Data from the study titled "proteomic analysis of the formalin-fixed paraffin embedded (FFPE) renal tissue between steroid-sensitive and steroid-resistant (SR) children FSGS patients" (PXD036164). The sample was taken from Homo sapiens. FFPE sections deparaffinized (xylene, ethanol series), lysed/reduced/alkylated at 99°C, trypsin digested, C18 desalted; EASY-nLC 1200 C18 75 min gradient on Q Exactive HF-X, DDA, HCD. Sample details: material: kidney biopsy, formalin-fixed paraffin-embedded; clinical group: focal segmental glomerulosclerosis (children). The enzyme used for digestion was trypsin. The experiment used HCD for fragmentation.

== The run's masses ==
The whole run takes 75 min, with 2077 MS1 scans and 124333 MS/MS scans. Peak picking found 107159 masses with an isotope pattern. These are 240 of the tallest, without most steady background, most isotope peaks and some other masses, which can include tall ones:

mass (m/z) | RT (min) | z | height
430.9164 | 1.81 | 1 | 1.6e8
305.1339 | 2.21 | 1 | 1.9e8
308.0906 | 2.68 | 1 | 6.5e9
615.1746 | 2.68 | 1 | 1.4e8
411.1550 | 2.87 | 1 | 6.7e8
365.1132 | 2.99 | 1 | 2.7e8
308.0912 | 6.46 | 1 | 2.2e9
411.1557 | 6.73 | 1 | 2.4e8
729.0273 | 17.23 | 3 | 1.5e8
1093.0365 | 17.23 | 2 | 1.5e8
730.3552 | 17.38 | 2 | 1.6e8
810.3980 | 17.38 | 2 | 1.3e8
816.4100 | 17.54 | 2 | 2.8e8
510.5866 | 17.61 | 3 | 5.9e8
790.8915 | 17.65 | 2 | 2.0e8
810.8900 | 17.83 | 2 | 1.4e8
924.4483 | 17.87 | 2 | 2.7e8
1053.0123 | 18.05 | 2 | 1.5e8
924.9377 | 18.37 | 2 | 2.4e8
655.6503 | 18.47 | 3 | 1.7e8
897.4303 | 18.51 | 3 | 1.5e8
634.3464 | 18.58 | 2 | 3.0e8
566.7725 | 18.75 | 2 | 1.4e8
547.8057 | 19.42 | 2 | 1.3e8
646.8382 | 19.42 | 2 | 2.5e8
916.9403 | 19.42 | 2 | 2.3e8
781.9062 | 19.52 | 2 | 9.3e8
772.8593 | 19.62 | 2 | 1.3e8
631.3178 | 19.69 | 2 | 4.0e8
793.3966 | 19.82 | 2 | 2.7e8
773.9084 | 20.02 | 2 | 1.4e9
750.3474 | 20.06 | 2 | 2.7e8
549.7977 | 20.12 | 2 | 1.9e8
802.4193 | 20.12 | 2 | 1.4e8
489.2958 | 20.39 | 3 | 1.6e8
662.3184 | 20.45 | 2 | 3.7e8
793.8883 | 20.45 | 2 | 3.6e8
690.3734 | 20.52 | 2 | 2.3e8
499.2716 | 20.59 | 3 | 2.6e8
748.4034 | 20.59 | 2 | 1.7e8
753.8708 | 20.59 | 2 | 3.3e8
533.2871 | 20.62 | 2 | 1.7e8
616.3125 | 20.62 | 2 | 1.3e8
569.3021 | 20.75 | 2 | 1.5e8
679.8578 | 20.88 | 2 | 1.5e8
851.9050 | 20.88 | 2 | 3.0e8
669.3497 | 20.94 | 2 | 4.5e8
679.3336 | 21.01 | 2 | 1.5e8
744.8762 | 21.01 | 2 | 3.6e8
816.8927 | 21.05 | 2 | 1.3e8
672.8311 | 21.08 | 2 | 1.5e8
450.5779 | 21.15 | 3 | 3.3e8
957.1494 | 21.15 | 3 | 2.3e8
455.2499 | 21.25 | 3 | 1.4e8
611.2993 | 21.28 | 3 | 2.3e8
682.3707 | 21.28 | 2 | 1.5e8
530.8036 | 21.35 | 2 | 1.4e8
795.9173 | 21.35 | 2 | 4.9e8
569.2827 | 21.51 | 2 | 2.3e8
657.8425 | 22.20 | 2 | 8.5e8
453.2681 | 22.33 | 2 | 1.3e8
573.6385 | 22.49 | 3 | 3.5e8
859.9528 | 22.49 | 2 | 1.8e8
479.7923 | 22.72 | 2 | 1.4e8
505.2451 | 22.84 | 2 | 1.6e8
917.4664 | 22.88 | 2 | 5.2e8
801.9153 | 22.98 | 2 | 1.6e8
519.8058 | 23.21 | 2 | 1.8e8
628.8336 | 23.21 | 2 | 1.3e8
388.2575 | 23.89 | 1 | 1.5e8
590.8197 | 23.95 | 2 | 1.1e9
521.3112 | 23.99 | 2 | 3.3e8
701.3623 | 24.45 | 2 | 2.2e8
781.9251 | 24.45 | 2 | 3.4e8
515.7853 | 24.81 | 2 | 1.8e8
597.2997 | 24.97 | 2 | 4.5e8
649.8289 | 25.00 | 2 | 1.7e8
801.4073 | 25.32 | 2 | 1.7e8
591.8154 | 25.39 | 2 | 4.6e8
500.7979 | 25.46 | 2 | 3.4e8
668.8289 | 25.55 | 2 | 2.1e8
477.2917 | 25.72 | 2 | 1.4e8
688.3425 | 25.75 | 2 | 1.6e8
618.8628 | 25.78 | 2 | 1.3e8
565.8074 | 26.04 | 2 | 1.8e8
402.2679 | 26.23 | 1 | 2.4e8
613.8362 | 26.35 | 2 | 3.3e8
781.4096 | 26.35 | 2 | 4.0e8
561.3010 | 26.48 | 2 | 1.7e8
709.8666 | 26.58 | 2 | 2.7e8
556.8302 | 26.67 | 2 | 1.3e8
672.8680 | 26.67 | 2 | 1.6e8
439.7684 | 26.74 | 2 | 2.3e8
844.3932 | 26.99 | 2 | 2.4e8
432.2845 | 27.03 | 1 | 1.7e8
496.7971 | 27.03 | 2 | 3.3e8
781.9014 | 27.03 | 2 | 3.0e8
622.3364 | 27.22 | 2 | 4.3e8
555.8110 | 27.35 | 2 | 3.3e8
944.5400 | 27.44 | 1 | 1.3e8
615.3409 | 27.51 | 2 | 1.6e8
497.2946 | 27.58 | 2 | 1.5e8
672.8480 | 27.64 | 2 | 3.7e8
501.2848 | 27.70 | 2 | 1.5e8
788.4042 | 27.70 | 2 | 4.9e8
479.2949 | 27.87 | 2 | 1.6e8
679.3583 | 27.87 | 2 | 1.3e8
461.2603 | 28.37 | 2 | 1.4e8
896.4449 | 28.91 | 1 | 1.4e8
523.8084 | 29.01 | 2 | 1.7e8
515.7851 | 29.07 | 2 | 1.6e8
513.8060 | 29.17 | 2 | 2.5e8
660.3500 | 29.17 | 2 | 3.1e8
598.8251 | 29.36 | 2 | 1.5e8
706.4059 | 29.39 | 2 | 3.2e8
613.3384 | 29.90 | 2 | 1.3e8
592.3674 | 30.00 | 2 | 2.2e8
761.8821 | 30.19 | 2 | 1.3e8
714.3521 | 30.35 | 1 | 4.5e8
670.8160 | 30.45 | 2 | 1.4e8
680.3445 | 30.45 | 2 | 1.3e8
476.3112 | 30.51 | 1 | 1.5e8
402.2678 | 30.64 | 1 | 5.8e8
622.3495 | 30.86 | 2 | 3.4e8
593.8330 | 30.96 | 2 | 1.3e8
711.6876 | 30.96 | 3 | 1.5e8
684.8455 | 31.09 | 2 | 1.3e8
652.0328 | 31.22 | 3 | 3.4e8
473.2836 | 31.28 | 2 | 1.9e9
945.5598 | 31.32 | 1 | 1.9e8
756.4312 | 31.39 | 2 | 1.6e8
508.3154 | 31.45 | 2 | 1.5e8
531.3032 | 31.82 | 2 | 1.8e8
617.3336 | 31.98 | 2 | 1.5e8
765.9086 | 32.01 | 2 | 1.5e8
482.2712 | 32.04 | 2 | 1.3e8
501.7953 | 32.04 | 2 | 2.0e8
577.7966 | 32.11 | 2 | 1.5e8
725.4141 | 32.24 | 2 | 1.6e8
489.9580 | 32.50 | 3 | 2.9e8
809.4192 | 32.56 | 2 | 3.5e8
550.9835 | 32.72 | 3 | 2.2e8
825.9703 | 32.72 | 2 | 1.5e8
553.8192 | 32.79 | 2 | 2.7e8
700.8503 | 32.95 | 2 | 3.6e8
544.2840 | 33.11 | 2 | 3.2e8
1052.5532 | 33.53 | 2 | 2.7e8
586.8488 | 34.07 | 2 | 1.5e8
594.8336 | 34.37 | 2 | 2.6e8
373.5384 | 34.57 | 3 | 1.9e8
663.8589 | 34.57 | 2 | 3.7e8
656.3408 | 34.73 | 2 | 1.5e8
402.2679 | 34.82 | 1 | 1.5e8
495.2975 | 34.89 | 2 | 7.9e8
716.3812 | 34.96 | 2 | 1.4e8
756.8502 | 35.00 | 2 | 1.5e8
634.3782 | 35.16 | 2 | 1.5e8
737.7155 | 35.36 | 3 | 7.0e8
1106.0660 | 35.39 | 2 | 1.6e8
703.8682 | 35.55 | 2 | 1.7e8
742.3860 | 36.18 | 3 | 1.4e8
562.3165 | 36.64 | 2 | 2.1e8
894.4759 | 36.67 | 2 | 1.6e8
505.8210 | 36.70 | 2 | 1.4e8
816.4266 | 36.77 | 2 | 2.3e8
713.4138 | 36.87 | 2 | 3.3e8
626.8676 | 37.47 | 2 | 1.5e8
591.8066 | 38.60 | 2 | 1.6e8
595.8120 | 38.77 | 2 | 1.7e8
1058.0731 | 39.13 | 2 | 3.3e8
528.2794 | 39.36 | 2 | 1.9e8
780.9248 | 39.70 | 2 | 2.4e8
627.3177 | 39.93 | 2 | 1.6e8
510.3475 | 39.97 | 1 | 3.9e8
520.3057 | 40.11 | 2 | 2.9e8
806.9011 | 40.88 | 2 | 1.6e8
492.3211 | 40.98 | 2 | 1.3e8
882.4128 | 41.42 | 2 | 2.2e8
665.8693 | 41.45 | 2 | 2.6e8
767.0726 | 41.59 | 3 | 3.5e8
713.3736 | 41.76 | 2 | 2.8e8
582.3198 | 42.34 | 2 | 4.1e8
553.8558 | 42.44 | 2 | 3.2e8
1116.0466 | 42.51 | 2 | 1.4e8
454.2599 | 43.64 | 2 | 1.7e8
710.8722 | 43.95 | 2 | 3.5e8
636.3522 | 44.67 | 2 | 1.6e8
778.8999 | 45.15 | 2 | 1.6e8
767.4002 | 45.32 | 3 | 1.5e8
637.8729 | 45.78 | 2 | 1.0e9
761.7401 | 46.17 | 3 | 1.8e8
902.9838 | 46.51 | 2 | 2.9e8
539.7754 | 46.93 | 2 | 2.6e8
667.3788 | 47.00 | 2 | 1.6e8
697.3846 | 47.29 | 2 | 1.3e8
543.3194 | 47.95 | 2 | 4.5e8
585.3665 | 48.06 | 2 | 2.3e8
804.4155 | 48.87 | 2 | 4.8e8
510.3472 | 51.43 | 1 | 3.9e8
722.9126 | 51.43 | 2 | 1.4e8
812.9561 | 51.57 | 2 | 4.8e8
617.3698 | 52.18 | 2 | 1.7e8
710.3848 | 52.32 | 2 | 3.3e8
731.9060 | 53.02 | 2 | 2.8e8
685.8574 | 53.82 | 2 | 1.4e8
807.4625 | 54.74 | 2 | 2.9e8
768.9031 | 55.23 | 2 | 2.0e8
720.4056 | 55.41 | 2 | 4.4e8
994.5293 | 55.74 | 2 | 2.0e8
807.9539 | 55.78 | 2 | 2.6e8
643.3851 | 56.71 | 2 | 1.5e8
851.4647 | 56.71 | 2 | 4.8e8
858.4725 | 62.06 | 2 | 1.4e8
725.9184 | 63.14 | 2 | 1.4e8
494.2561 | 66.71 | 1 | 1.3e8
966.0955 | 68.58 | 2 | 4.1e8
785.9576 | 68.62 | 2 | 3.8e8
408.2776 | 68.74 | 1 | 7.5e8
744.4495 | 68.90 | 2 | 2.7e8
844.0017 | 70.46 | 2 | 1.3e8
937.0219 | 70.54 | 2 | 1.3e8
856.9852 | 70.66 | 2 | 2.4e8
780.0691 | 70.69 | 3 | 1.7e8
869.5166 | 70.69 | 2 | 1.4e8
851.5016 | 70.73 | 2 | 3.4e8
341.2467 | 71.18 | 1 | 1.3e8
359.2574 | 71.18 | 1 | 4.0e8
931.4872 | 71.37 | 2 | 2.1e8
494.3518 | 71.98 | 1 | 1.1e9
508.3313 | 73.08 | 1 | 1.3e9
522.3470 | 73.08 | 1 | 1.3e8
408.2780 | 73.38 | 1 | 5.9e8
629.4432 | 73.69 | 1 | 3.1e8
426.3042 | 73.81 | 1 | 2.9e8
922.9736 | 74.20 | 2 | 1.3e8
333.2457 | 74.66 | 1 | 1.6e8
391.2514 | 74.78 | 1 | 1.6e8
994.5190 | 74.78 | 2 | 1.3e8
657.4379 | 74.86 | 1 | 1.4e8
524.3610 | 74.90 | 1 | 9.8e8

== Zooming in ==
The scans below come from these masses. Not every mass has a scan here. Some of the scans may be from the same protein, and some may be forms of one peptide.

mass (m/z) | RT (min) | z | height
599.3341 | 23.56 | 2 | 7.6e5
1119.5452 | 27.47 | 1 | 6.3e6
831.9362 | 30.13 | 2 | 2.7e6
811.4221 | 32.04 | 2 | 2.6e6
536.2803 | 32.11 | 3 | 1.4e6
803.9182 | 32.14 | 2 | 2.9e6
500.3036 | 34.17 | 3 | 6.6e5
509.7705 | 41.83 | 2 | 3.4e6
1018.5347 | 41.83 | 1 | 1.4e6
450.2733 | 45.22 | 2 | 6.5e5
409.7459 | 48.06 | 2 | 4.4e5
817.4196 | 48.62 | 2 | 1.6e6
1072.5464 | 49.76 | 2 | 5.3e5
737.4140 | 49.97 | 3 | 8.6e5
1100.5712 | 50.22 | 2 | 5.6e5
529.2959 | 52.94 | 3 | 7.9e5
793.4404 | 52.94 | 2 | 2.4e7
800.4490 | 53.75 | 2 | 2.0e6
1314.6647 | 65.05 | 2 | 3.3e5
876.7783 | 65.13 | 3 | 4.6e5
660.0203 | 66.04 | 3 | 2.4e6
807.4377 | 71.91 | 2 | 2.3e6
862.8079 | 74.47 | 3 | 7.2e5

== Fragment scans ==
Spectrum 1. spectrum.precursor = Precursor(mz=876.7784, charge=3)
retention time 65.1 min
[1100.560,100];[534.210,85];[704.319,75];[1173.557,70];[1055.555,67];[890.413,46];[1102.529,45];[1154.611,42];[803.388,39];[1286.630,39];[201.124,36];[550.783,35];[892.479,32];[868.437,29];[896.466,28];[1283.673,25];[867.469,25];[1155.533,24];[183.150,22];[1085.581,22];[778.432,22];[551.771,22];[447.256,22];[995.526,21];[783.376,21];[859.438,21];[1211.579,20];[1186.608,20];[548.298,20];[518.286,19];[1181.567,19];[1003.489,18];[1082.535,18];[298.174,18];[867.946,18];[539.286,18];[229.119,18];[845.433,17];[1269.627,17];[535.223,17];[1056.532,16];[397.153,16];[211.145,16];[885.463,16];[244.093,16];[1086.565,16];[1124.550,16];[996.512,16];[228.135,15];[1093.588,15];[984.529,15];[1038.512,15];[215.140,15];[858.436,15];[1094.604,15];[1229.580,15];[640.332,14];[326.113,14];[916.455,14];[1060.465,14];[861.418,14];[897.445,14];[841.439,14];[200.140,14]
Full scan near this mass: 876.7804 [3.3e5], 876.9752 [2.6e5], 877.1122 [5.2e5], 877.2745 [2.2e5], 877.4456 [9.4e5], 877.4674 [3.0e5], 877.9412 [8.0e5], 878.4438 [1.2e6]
Sequences that fit: {"LPDNVTFEEGALIEPLSVGIHAC[Trioxidation]R": "highly likely, 85%"}
From: Sorbitol dehydrogenase (SORD, Q00796)
Assignments: 326.11 y2, 397.15 y3, 534.21 y4, 704.32 y6, 803.39 y7, 890.41 y8, 1003.49 y9, 1100.56 y10, 550.78 y10^2+, 1229.58 y11, 211.15 b2, 539.29 b5, 640.33 b6, 916.46 b8, 1173.56 b11, 1286.63 b12, 1082.54 y10-H2O, 1211.58 y11-H2O, 1155.53 b11-H2O, 183.15 a2, 298.17 a3, 201.12 internal-VT

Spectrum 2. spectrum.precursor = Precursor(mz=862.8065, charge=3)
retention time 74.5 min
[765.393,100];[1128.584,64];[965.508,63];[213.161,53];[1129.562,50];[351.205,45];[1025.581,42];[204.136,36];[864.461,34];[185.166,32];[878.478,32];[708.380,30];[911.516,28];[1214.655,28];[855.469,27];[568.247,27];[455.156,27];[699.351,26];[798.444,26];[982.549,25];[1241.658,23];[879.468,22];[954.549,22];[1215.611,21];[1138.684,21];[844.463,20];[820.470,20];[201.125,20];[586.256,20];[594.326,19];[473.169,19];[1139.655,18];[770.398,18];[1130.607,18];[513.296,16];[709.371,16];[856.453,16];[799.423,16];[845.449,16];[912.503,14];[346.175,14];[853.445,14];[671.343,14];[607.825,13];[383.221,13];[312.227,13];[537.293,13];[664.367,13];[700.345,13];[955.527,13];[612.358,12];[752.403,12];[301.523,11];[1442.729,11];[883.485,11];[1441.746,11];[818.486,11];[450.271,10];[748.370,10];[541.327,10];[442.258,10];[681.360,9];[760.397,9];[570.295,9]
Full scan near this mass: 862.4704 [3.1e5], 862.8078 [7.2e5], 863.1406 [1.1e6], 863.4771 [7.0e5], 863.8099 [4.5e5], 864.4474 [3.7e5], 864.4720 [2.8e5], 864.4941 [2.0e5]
Sequences that fit: {"VLVTGAAGQ[Deamidated]IAYSLLYSIGNGSVFGK": "highly likely, 95%"}
From: Malate dehydrogenase, cytoplasmic (MDH1, P40925)
Assignments: 204.14 y2, 351.21 y3, 450.27 y4, 537.29 y5, 594.33 y6, 708.38 y7, 765.39 y8, 878.48 y9, 965.51 y10, 1128.58 y11, 1241.66 y12, 1441.75 y14, 213.16 b2, 312.23 b3, 541.33 b6, 798.44 b9, 911.52 b10, 982.55 b11, 346.18 y7-NH3^2+, 748.37 y8-NH3, 1129.56 y23-NH3^2+, 1214.66 b13-H2O, 1215.61 b13-NH3, 185.17 a2, 201.13 internal-VT

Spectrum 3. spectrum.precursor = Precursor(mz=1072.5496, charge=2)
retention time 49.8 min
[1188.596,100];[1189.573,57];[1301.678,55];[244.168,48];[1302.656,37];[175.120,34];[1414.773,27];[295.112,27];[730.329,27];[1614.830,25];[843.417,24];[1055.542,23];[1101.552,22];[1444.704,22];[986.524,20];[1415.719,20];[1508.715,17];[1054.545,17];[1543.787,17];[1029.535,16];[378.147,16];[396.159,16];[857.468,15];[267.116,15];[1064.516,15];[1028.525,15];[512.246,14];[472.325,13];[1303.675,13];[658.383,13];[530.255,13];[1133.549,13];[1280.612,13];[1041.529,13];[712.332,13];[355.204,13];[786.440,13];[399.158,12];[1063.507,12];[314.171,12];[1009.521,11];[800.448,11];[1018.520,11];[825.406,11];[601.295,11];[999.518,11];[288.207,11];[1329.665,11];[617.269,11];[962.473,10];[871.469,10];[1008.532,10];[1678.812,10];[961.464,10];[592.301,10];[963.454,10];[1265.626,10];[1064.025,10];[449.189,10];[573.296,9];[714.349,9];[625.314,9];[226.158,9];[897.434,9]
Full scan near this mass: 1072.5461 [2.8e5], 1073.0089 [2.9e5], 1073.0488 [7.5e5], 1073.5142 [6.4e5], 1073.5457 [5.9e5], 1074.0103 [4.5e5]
Sequences that fit: {"IAQ[Deamidated]SEAELISDEAQADLALR": "highly likely, 95%"}
From: Unconventional myosin-VI (MYO6, Q9UM54)
Assignments: 175.12 y1, 288.21 y2, 472.33 y4, 658.38 y6, 786.44 y7, 857.47 y8, 986.52 y9, 1101.55 y10, 1188.60 y11, 1301.68 y12, 1414.77 y13, 1543.79 y14, 1614.83 y15, 314.17 b3, 530.26 b5, 601.30 b6, 730.33 b7, 843.42 b8, 825.41 b8-H2O, 1064.03 parent-NH3^2+

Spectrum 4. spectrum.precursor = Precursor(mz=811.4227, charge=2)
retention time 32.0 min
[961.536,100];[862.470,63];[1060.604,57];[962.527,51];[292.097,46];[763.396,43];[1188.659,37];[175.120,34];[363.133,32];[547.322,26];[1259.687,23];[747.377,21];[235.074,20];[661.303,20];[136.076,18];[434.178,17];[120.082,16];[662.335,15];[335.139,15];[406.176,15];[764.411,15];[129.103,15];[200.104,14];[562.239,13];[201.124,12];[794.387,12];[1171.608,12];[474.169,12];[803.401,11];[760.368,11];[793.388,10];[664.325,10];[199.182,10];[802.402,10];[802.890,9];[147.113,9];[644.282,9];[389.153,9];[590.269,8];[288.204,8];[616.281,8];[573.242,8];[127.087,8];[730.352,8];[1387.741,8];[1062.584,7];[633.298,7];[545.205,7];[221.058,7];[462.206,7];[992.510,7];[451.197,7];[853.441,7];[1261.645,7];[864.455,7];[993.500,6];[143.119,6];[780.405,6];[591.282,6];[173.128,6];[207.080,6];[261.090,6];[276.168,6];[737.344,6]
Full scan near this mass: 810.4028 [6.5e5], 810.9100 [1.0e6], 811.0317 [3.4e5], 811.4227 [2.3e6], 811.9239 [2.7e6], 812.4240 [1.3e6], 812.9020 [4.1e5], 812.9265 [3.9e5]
Sequences that fit: {"AM[Dioxidation]GAAQVVVTDLSATR": "highly likely, 85%"}
From: Sorbitol dehydrogenase (SORD, Q00796)
Assignments: 175.12 y1, 276.17 y2, 547.32 y5, 662.34 y6, 763.40 y7, 862.47 y8, 961.54 y9, 1060.60 y10, 1188.66 y11, 1259.69 y12, 1387.74 y14, 235.07 b2, 292.10 b3, 363.13 b4, 434.18 b5, 562.24 b6, 661.30 b7, 760.37 b8, 545.21 b6-NH3, 644.28 b7-NH3, 207.08 a2, 335.14 a4, 406.18 a5, 802.40 parent-H2O^2+, 802.89 parent-NH3^2+, 173.13 internal-VT-CO, 200.10 internal-AQ, 201.12 internal-VT, 221.06 internal-M[Dioxidation]G

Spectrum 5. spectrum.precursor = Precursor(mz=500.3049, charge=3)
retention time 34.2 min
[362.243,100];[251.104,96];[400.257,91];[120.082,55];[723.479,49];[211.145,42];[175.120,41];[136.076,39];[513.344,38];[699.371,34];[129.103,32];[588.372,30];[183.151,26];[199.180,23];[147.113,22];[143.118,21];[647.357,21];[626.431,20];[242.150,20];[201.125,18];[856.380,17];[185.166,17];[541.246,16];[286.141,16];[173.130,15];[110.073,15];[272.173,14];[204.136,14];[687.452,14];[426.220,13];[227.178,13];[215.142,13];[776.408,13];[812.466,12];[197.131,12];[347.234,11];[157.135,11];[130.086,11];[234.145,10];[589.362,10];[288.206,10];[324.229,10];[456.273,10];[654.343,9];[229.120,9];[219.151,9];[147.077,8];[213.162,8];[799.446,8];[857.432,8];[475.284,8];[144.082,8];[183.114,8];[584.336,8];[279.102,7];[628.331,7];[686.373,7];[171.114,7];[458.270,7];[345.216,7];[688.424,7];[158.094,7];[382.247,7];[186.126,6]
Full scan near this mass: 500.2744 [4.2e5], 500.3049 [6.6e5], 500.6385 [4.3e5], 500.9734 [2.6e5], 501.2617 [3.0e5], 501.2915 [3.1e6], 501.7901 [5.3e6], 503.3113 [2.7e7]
Sequences that fit: {"AK[Methyl]EIGADLVLQISK": "less likely, 25%", "AKE[Methyl]IGADLVLQISK": "less likely, 10%"}
The fragments leave the site open.
From: Sorbitol dehydrogenase (SORD, Q00796), if the peptide is right
Assignments (best match): 147.11 y1, 234.15 y2, 347.23 y3, 475.28 y4, 588.37 y5, 687.45 y6, 458.27 y8^2+, 456.27 b4, 584.34 b6, 699.37 b7, 812.47 b8, 129.10 y1-H2O, 130.09 y1-NH3, 197.13 b2-NH3

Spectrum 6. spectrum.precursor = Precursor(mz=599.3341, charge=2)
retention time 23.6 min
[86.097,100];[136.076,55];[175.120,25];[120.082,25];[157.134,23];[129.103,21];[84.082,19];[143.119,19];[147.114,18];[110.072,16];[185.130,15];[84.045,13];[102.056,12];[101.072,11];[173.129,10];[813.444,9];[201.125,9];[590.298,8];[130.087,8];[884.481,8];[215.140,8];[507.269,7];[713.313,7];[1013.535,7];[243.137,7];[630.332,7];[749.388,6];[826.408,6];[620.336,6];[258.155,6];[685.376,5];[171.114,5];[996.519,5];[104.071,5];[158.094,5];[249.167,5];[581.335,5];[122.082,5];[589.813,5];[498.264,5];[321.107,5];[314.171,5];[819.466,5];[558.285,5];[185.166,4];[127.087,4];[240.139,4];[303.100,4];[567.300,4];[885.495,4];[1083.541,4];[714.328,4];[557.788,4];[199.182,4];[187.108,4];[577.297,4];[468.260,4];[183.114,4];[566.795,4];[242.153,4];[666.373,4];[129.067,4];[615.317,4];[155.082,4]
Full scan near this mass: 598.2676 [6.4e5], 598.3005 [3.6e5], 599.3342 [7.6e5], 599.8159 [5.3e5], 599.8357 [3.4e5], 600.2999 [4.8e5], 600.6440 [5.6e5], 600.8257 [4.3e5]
Sequences that fit: {"ALEAFETFK[Methyl]K": "more likely than not, 65%", "ALEAFE[Methyl]TFKK": "less likely, 20%"}
The fragments leave the site open.
From: Sorbitol dehydrogenase (SORD, Q00796)
Assignments (best match): 147.11 y1, 666.37 y5, 813.44 y6, 884.48 y7, 1013.54 y8, 507.27 y8^2+, 185.13 b2, 314.17 b3, 129.10 y1-H2O, 130.09 y1-NH3, 996.52 y8-NH3, 498.26 y8-H2O^2+, 157.13 a2, 84.05 E-H2O immonium, 84.08 K-NH3 immonium, 86.10 L/I immonium, 102.06 E immonium, 120.08 F immonium

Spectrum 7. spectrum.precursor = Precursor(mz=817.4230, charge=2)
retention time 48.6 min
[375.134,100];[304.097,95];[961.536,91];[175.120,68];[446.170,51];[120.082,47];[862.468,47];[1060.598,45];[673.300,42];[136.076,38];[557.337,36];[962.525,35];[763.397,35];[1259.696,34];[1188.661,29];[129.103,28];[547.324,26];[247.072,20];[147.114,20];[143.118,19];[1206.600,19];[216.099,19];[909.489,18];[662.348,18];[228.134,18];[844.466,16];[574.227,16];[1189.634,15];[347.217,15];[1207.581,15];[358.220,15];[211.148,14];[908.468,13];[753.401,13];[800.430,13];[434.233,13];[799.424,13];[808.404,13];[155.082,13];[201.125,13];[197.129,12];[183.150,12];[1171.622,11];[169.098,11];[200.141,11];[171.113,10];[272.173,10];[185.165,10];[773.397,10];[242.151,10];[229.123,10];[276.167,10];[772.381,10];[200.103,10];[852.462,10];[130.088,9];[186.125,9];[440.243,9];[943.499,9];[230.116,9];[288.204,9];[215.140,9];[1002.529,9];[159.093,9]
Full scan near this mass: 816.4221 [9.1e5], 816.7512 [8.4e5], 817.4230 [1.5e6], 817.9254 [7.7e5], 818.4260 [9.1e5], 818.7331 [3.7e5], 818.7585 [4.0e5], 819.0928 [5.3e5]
Against scan 4, this peptide measures about 12.00 Da heavier. Shared peaks include that scan's y5, y6, y7, y8, y9, y10, y11 and y12. Moved by the same mass: scan 4's b2 to 247.07, b3 to 304.10, b4 to 375.13, b5 to 446.17, b6 to 574.23.
Sequences that fit: {"[Formyl]-AM[Oxidation]GAAQVVVTDLSATR": "highly likely, 90%"}
From: Sorbitol dehydrogenase (SORD, Q00796)
Assignments: 175.12 y1, 276.17 y2, 434.23 y4, 547.32 y5, 662.35 y6, 763.40 y7, 862.47 y8, 961.54 y9, 1060.60 y10, 1188.66 y11, 1259.70 y12, 247.07 b2, 304.10 b3, 375.13 b4, 446.17 b5, 574.23 b6, 673.30 b7, 844.47 y8-H2O, 1171.62 y11-NH3, 808.40 parent-H2O^2+, 200.10 internal-AQ, 200.14 internal-QV-CO, 201.13 internal-VT, 228.13 internal-QV

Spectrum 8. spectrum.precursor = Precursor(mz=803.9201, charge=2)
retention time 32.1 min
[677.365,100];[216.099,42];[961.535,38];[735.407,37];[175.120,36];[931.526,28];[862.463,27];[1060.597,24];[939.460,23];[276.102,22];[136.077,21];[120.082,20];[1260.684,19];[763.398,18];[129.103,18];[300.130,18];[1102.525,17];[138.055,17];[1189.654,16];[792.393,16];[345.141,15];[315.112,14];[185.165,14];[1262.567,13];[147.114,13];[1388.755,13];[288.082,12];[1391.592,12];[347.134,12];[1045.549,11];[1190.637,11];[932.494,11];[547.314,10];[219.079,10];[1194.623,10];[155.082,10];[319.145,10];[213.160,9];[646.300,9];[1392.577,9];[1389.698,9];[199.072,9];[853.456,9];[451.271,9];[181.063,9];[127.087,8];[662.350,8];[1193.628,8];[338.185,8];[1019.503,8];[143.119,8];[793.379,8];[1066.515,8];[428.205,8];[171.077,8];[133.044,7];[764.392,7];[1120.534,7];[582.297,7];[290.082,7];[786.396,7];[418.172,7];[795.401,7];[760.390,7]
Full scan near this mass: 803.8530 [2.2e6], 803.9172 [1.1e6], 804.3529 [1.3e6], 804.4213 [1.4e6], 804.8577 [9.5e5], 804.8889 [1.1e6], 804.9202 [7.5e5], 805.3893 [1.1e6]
Against scan 7, the neutral mass is about 27.01 Da lighter. Shared peaks include scan 7's y1, y5, y6, y7, y8, y9 and y10.
Sequences that fit: {"AM[Oxidation]GAAQ[Deamidated]VVVTDLSATR": "almost certain, 99%"}
From: Sorbitol dehydrogenase (SORD, Q00796)
Assignments: 175.12 y1, 547.31 y5, 662.35 y6, 763.40 y7, 862.46 y8, 961.54 y9, 1060.60 y10, 1189.65 y11, 1260.68 y12, 1388.76 y14, 219.08 b2, 276.10 b3, 347.13 b4, 418.17 b5, 155.08 b2-CH4SO, 319.15 a4, 795.40 parent-NH3^2+

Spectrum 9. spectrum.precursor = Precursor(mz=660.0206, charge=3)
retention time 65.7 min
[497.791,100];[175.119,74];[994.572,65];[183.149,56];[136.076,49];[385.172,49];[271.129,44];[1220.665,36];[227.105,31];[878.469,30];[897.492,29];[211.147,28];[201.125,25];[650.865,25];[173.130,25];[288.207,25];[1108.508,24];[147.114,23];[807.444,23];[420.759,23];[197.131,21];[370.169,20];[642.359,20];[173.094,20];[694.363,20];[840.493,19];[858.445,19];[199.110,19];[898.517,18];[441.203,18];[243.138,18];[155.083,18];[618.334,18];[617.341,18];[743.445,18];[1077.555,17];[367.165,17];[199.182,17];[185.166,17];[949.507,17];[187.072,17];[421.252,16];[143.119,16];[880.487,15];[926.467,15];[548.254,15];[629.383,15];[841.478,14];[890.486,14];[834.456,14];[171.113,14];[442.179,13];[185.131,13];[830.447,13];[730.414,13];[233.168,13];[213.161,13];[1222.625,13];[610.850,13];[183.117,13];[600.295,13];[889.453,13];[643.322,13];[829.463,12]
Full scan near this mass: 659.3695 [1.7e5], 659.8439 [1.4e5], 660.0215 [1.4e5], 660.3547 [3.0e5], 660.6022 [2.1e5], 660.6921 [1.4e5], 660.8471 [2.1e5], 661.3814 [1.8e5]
Sequences that fit: {"[Formyl]-LENYPIPEPGPNEVLLR": "highly likely, 85%"}
From: Sorbitol dehydrogenase (SORD, Q00796)
Assignments: 175.12 y1, 288.21 y2, 743.45 y6, 840.49 y7, 420.76 y7^2+, 994.57 y9, 497.79 y9^2+, 1220.67 y11, 271.13 b2, 385.17 b3, 880.49 y8-NH3, 367.17 b3-H2O, 243.14 a2, 136.08 Y immonium

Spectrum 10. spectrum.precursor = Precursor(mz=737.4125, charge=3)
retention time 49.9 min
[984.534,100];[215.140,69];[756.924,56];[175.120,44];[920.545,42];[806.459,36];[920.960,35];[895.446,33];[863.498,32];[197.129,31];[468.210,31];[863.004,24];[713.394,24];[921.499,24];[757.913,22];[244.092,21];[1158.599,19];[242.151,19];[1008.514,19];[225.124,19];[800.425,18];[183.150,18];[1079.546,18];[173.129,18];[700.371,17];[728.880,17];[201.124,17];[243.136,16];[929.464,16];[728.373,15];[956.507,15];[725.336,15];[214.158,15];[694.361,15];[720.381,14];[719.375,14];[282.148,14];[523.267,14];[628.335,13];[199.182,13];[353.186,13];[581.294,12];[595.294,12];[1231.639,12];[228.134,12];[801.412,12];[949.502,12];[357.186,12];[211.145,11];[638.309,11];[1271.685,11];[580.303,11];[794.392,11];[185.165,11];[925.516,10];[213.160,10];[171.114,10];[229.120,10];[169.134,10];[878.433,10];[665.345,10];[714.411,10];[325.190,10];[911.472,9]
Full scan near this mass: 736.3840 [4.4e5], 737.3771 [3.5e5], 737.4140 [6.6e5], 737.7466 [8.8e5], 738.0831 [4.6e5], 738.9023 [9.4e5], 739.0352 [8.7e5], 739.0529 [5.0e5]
Sequences that fit: {"EIGADLVLQISK[Methyl]ESPQEIAR": "highly likely, 85%"}
From: Sorbitol dehydrogenase (SORD, Q00796)
Assignments: 175.12 y1, 713.39 y6, 800.43 y7, 929.46 y8, 1158.60 y10, 1271.69 y11, 700.37 y12^2+, 756.92 y13^2+, 806.46 y14^2+, 863.00 y15^2+, 984.53 y18^2+, 243.14 b2, 911.47 y8-H2O, 225.12 b2-H2O, 282.15 b3-H2O, 353.19 b4-H2O, 468.21 b5-H2O, 581.29 b6-H2O, 921.50 b9-H2O, 215.14 a2, 171.11 internal-IG, 173.13 internal-IS-CO, 185.17 internal-LV-CO, 201.12 internal-IS, 213.16 internal-LV, 229.12 internal-DL, 242.15 internal-LQ, 244.09 internal-GAD

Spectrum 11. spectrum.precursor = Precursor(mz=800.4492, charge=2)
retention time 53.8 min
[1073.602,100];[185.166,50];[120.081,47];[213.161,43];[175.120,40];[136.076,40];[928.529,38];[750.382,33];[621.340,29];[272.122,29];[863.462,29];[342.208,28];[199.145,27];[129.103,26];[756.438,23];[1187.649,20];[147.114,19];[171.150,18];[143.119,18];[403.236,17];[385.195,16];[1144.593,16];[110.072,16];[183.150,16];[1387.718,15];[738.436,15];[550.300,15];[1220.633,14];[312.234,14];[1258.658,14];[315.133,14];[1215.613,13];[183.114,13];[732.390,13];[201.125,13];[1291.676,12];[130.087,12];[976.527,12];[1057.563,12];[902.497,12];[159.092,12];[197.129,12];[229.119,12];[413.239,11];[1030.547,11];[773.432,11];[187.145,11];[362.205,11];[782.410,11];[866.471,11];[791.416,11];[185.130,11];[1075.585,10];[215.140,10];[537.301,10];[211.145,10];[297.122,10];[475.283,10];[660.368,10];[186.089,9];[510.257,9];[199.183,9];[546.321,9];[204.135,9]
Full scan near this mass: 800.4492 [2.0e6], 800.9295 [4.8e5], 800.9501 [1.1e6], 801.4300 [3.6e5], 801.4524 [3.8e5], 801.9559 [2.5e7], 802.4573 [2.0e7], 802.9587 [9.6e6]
Sequences that fit: unidentified

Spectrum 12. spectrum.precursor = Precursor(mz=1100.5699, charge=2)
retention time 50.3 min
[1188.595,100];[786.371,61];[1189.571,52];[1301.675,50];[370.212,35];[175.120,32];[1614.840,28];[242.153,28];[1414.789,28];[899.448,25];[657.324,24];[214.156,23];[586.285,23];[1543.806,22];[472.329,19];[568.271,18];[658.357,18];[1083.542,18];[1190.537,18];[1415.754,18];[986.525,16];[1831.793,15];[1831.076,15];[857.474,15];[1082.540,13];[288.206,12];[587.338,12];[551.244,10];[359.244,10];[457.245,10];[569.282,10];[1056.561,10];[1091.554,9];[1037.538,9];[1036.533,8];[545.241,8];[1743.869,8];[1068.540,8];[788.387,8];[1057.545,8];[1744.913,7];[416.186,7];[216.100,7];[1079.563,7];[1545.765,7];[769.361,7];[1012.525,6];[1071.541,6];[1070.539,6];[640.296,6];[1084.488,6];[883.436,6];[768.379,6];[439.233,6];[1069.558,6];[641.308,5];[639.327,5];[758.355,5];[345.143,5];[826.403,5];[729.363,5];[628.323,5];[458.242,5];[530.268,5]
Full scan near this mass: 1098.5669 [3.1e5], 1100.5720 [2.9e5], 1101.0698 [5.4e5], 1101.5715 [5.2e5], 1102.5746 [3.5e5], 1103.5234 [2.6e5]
Relative to scan 3, the neutral mass is about 56.04 Da heavier. The peaks in common include scan 3's y4, y8, y9, y11, y12, y13, y14 and y15. Shifted by that mass: scan 3's b3 to 370.21, b5 to 586.29, b6 to 657.32, b7 to 786.37, b8 to 899.45.
Sequences that fit: {"[Carbamidomethyl]-IAQSEAELISDEAQADLALR": "more likely than not, 75%"}
From: Unconventional myosin-VI (MYO6, Q9UM54), if the peptide is right
Assignments: 175.12 y1, 288.21 y2, 359.24 y3, 472.33 y4, 857.47 y8, 986.53 y9, 1188.60 y11, 1301.68 y12, 1414.79 y13, 1543.81 y14, 1614.84 y15, 1743.87 y16, 242.15 b2, 370.21 b3, 457.25 b4, 586.29 b5, 657.32 b6, 786.37 b7, 899.45 b8, 1012.53 b9, 1083.54 y10-H2O, 439.23 b4-H2O, 568.27 b5-H2O, 640.30 b6-NH3, 1082.54 b10-NH3, 214.16 a2, 1091.55 parent-H2O^2+, 216.10 internal-QS, 345.14 internal-QSE

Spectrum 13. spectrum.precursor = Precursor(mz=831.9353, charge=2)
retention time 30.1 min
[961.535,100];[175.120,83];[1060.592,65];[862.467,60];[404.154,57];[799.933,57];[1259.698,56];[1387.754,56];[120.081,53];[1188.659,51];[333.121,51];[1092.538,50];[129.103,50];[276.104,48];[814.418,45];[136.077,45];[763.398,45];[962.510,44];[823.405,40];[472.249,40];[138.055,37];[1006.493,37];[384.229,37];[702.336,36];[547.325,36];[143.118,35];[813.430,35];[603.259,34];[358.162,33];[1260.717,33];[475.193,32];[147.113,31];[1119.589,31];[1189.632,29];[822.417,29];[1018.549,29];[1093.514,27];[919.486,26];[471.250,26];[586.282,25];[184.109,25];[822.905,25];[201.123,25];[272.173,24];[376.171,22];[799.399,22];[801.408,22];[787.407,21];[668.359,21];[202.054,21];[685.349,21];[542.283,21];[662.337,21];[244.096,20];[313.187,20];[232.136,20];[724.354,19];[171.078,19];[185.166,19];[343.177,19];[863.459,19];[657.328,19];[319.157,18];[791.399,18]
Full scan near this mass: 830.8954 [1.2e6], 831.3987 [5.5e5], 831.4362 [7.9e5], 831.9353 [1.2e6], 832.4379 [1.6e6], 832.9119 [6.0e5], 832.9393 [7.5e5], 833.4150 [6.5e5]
Compared with scan 7, the neutral mass is about 29.02 Da heavier. The peaks in common include that scan's y5, y6, y7, y8, y9, y10, y11 and y12. Shifted by that mass: that scan's b2 to 276.10, b3 to 333.12, b4 to 404.15, b5 to 475.19, b6 to 603.26.
Sequences that fit: {"[Carbamidomethyl]-AM[Oxidation]GAAQVVVTDLSATR": "highly likely, 90%"}
From: Sorbitol dehydrogenase (SORD, Q00796)
Assignments: 175.12 y1, 547.33 y5, 662.34 y6, 763.40 y7, 862.47 y8, 961.54 y9, 1060.59 y10, 1188.66 y11, 1259.70 y12, 1387.75 y14, 276.10 b2, 333.12 b3, 404.15 b4, 475.19 b5, 603.26 b6, 702.34 b7, 801.41 b8, 799.93 parent-CH4SO^2+, 823.41 parent-NH3^2+

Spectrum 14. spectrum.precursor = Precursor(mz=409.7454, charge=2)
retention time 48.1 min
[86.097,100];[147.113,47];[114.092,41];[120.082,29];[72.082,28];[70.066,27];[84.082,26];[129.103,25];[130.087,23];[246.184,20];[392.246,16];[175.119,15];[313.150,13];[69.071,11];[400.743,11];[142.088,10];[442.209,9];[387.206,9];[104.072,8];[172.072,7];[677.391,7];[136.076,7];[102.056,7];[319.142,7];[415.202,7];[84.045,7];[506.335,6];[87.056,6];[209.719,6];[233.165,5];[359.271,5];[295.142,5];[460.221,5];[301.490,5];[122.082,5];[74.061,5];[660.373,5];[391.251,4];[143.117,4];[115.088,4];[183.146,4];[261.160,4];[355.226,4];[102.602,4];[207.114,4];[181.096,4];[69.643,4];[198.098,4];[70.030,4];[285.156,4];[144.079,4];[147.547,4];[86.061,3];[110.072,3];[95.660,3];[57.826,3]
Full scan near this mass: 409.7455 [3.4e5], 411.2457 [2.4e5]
Sequences that fit: {"[Formyl]-IGNFIVK": "highly likely, 90%"}
From: Sorbitol dehydrogenase (SORD, Q00796)
Assignments: 147.11 y1, 246.18 y2, 359.27 y3, 506.34 y4, 677.39 y6, 142.09 b1, 313.15 b3, 460.22 b4, 129.10 y1-H2O, 130.09 y1-NH3, 660.37 y6-NH3, 181.10 b2-H2O, 295.14 b3-H2O, 442.21 b4-H2O, 114.09 a1, 285.16 a3, 400.74 parent-H2O^2+, 172.07 internal-GN, 233.17 internal-FI-CO, 261.16 internal-FI, 319.14 internal-GNF, 72.08 V immonium, 84.08 K-NH3 immonium, 86.10 L/I immonium, 87.06 N immonium, 120.08 F immonium

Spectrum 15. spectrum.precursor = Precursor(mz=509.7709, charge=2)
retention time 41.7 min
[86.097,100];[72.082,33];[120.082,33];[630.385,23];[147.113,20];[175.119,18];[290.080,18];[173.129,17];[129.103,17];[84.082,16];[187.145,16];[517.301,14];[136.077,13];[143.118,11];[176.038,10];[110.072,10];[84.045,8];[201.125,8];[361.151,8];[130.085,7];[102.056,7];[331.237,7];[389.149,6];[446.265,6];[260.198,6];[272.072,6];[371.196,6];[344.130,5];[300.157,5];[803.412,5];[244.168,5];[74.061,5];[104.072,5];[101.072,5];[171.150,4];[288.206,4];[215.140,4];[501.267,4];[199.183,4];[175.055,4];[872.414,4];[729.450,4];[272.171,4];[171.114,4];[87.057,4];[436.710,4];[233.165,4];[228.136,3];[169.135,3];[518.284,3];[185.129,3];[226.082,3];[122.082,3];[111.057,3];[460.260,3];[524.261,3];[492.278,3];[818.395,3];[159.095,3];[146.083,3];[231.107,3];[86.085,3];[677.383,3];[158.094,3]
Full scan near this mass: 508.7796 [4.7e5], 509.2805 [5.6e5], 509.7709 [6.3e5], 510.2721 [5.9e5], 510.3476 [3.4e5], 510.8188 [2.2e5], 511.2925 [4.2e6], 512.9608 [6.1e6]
Sequences that fit: {"[Formyl]-M[Oxidation]NVLADALK": "highly likely, 90%"}
From: Small ribosomal subunit protein uS8 (RPS15A, P62244)
Assignments: 147.11 y1, 260.20 y2, 331.24 y3, 446.27 y4, 517.30 y5, 630.39 y6, 729.45 y7, 176.04 b1, 290.08 b2, 389.15 b3, 872.41 b8, 129.10 y1-H2O, 130.09 y1-NH3, 226.08 b2-CH4SO, 272.07 b2-H2O, 361.15 a3, 185.13 internal-LA, 300.16 internal-LAD, 371.20 internal-LADA, 72.08 V immonium, 84.08 K-NH3 immonium, 86.10 L/I immonium, 87.06 N immonium

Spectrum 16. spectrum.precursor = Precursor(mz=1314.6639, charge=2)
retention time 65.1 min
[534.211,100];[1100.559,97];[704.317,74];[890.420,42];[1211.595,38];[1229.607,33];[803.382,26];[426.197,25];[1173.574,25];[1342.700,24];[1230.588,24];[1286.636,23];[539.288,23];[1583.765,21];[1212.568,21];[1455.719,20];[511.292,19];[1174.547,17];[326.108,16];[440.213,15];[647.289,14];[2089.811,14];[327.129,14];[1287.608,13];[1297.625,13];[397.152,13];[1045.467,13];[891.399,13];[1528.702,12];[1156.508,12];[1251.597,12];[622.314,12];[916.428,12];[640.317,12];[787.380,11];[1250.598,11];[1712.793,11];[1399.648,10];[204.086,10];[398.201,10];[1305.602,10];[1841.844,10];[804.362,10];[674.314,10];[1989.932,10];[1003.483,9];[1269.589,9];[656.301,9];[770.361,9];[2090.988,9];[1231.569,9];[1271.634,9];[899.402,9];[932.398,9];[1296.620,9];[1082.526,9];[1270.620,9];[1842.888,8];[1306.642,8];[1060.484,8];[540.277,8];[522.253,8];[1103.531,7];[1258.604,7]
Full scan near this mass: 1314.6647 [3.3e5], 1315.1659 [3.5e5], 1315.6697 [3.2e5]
Same neutral mass as scan 1, in a different charge state and at about the same time. The peaks in common include that scan's y3, y4, y6, y7, y8, y9, y10 and y11.
Sequences that fit: {"LPDNVTFEEGALIEPLSVGIHAC[Trioxidation]R": "highly likely, 85%"}
From: Sorbitol dehydrogenase (SORD, Q00796)
Assignments: 326.11 y2, 397.15 y3, 534.21 y4, 647.29 y5, 704.32 y6, 803.38 y7, 890.42 y8, 1003.48 y9, 1100.56 y10, 1229.61 y11, 1342.70 y12, 440.21 b4, 539.29 b5, 916.43 b8, 1045.47 b9, 1286.64 b12, 1082.53 y10-H2O, 1211.60 y11-H2O, 1212.57 y11-NH3, 522.25 b5-NH3, 622.31 b6-H2O, 770.36 b7-NH3, 899.40 b8-NH3, 1156.51 b11-NH3, 1269.59 b12-NH3, 511.29 a5, 327.13 internal-PDN, 426.20 internal-PDNV, 674.31 internal-PDNVTF

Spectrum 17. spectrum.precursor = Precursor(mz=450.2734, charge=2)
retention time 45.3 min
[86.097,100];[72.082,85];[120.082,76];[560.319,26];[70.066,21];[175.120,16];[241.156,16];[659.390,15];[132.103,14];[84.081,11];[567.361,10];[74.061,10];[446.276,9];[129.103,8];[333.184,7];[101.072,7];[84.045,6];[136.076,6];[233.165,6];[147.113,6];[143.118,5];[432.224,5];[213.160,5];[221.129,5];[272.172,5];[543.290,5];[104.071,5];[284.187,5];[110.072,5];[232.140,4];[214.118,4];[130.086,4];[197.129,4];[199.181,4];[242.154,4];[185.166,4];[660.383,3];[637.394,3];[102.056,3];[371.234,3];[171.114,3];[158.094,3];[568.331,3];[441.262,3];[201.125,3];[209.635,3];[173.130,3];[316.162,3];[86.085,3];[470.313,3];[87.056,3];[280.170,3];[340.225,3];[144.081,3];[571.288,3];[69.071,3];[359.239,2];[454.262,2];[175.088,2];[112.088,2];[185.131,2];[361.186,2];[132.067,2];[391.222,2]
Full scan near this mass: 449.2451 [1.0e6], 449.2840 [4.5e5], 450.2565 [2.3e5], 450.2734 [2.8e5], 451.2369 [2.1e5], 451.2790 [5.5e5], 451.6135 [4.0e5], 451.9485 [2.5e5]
Sequences that fit: {"[Formyl]-IVVNLTGR": "highly likely, 90%"}
From: Small ribosomal subunit protein uS8 (RPS15A, P62244)
Assignments: 175.12 y1, 232.14 y2, 333.18 y3, 446.28 y4, 560.32 y5, 659.39 y6, 241.16 b2, 340.23 b3, 454.26 b4, 567.36 b5, 158.09 y1-NH3, 316.16 y3-NH3, 543.29 y5-NH3, 213.16 a2, 441.26 parent-H2O^2+, 214.12 internal-VN, 72.08 V immonium, 74.06 T immonium, 86.10 L/I immonium, 87.06 N immonium, 112.09 R-NH3 immonium

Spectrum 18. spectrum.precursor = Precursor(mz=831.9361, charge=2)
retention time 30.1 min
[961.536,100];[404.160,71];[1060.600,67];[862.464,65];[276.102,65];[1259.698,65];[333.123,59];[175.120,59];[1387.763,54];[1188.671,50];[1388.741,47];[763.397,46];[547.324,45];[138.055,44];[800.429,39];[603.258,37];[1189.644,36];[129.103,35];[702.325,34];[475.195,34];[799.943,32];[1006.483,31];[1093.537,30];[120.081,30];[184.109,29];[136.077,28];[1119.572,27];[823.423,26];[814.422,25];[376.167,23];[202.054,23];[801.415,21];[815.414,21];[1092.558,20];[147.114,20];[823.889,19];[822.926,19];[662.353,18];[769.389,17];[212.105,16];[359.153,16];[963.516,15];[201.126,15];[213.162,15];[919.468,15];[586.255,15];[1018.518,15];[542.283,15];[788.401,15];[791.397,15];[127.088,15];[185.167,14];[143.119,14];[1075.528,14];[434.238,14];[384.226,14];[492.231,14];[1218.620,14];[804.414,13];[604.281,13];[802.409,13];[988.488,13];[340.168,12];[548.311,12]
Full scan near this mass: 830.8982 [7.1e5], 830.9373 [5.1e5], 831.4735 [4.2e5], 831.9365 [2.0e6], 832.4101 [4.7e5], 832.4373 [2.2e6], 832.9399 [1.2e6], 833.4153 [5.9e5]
The same precursor as scan 13 and at about the same time. Shared peaks include that scan's y5, y7, y8, y9, y10, y11, y12 and y14.
Sequences that fit: {"[Carbamidomethyl]-AM[Oxidation]GAAQVVVTDLSATR": "highly likely, 90%"}
From: Sorbitol dehydrogenase (SORD, Q00796)
Assignments: 175.12 y1, 434.24 y4, 547.32 y5, 662.35 y6, 763.40 y7, 862.46 y8, 961.54 y9, 1060.60 y10, 1188.67 y11, 1259.70 y12, 1387.76 y14, 276.10 b2, 333.12 b3, 404.16 b4, 475.20 b5, 603.26 b6, 702.33 b7, 212.11 b2-CH4SO, 376.17 a4, 822.93 parent-H2O^2+, 823.42 parent-NH3^2+, 201.13 internal-VT

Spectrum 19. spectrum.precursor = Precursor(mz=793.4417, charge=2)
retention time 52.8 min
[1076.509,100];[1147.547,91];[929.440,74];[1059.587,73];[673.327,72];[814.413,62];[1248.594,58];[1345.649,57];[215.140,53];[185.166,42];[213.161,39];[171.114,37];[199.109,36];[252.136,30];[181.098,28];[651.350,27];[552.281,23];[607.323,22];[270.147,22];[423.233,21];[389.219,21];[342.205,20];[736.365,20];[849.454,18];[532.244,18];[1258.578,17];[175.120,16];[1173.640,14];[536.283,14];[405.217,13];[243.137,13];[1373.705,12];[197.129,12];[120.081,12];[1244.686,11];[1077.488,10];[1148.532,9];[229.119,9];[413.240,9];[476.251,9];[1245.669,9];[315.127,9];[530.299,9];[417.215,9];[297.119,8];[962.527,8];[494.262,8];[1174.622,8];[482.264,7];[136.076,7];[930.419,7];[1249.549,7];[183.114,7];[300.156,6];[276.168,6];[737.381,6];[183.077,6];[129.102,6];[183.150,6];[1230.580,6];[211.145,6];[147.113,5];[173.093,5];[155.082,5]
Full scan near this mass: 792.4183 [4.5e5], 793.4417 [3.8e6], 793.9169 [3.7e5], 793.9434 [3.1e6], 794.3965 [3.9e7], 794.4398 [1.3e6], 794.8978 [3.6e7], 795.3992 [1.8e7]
Sequences that fit: {"IVEANPLLEAFGNAK": "almost certain, 99%"}
From: Unconventional myosin-VI (MYO6, Q9UM54)
Assignments: 147.11 y1, 389.22 y4, 536.28 y5, 607.32 y6, 736.37 y7, 849.45 y8, 962.53 y9, 1059.59 y10, 530.30 y10^2+, 1173.64 y11, 1244.69 y12, 1373.71 y13, 213.16 b2, 342.21 b3, 413.24 b4, 129.10 y1-H2O, 185.17 a2, 300.16 internal-VEA, 120.08 F immonium
Another precursor seems to contribute: ELPTAFDYVEFTR (2+), giving 175.12 y1, 243.14 b2, 276.17 y2, 423.23 y3, 552.28 y4, 651.35 y5, 814.41 y6, 929.44 y7, 1076.51 y8, 1147.55 y9, 1248.59 y10, 1345.65 y11

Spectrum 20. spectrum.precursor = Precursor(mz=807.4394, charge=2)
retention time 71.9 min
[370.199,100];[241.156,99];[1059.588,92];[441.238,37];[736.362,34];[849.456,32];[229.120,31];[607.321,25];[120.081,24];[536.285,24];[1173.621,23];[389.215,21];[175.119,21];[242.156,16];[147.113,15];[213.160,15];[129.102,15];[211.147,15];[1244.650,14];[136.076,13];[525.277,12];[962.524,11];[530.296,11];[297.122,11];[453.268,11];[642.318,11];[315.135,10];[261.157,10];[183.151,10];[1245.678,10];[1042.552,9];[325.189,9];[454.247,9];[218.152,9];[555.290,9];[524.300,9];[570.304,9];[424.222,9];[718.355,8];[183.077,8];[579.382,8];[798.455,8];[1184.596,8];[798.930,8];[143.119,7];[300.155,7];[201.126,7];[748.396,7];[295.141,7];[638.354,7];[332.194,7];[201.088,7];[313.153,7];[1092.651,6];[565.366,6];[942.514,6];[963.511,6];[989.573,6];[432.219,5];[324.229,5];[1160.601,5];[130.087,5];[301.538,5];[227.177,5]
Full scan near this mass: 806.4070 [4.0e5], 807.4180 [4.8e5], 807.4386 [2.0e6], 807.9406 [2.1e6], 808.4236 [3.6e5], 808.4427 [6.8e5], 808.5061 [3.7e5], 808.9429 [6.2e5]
Compared with scan 19, this peptide measures about 28.00 Da heavier. Recurring here: that scan's y5, y6, y7, y8, y9, y10, y10^2+ and y11. Moved by the same mass: that scan's b2 to 241.16, b3 to 370.20, b4 to 441.24.
Sequences that fit: {"[Formyl]-IVEANPLLEAFGNAK": "highly likely, 90%"}
From: Unconventional myosin-VI (MYO6, Q9UM54)
Assignments: 147.11 y1, 218.15 y2, 332.19 y3, 389.22 y4, 536.29 y5, 607.32 y6, 736.36 y7, 849.46 y8, 962.52 y9, 1059.59 y10, 530.30 y10^2+, 1173.62 y11, 241.16 b2, 370.20 b3, 441.24 b4, 129.10 y1-H2O, 130.09 y1-NH3, 201.13 y2-NH3, 718.36 y7-H2O, 1042.55 y10-NH3, 748.40 b7-NH3, 213.16 a2, 183.08 internal-EA-H2O, 183.15 internal-PL-CO, 201.09 internal-EA, 211.15 internal-PL, 227.18 internal-LL, 229.12 internal-VE, 300.16 internal-VEA, 324.23 internal-PLL, 325.19 internal-NPL, 120.08 F immonium

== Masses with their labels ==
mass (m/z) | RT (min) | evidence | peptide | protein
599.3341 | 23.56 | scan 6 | ALEAFETFK[Methyl]K (site uncertain) | SORD
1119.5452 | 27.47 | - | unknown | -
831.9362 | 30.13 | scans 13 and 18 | [Carbamidomethyl]-AM[Oxidation]GAAQVVVTDLSATR | SORD
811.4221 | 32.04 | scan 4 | AM[Dioxidation]GAAQVVVTDLSATR | SORD
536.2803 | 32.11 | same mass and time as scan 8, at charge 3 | AM[Oxidation]GAAQ[Deamidated]VVVTDLSATR | SORD
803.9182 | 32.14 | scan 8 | AM[Oxidation]GAAQ[Deamidated]VVVTDLSATR | SORD
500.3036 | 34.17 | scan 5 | AK[Methyl]EIGADLVLQISK (only a guess) | SORD, if the peptide is right
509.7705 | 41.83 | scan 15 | [Formyl]-M[Oxidation]NVLADALK | RPS15A
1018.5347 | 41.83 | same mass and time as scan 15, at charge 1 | [Formyl]-M[Oxidation]NVLADALK | RPS15A
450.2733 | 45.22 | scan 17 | [Formyl]-IVVNLTGR | RPS15A
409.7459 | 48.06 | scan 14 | [Formyl]-IGNFIVK | SORD
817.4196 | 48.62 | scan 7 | [Formyl]-AM[Oxidation]GAAQVVVTDLSATR | SORD
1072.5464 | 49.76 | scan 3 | IAQ[Deamidated]SEAELISDEAQADLALR | MYO6
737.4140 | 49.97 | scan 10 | EIGADLVLQISK[Methyl]ESPQEIAR | SORD
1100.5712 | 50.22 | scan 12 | [Carbamidomethyl]-IAQSEAELISDEAQADLALR (uncertain) | MYO6, if the peptide is right
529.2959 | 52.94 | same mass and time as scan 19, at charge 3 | IVEANPLLEAFGNAK | MYO6
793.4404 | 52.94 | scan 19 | IVEANPLLEAFGNAK | MYO6
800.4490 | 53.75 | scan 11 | unknown | -
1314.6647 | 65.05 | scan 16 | LPDNVTFEEGALIEPLSVGIHAC[Trioxidation]R | SORD
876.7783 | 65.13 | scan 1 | LPDNVTFEEGALIEPLSVGIHAC[Trioxidation]R | SORD
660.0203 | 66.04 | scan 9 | [Formyl]-LENYPIPEPGPNEVLLR | SORD
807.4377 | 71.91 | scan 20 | [Formyl]-IVEANPLLEAFGNAK | MYO6
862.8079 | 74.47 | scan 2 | VLVTGAAGQ[Deamidated]IAYSLLYSIGNGSVFGK | MDH1

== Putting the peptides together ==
- Scans 1, 4, 6, 7, 8, 9, 10, 13, 14, 16 and 18: 6 peptides of Sorbitol dehydrogenase (SORD, Q00796). These scans cover residues 22-38, 57-63, 143-166, 194-209, 215-234 and 331-340 of its 357 residues. Scan 5 may belong here too.
- Scans 3, 19 and 20: 2 peptides of Unconventional myosin-VI (MYO6, Q9UM54). These scans cover residues 182-196 and 1016-1035 of its 1294 residues. Scan 12 may belong here too.
- Scans 15 and 17: 2 peptides of Small ribosomal subunit protein uS8 (RPS15A, P62244). These scans cover residues 4-12 and 61-68 of its 130 residues.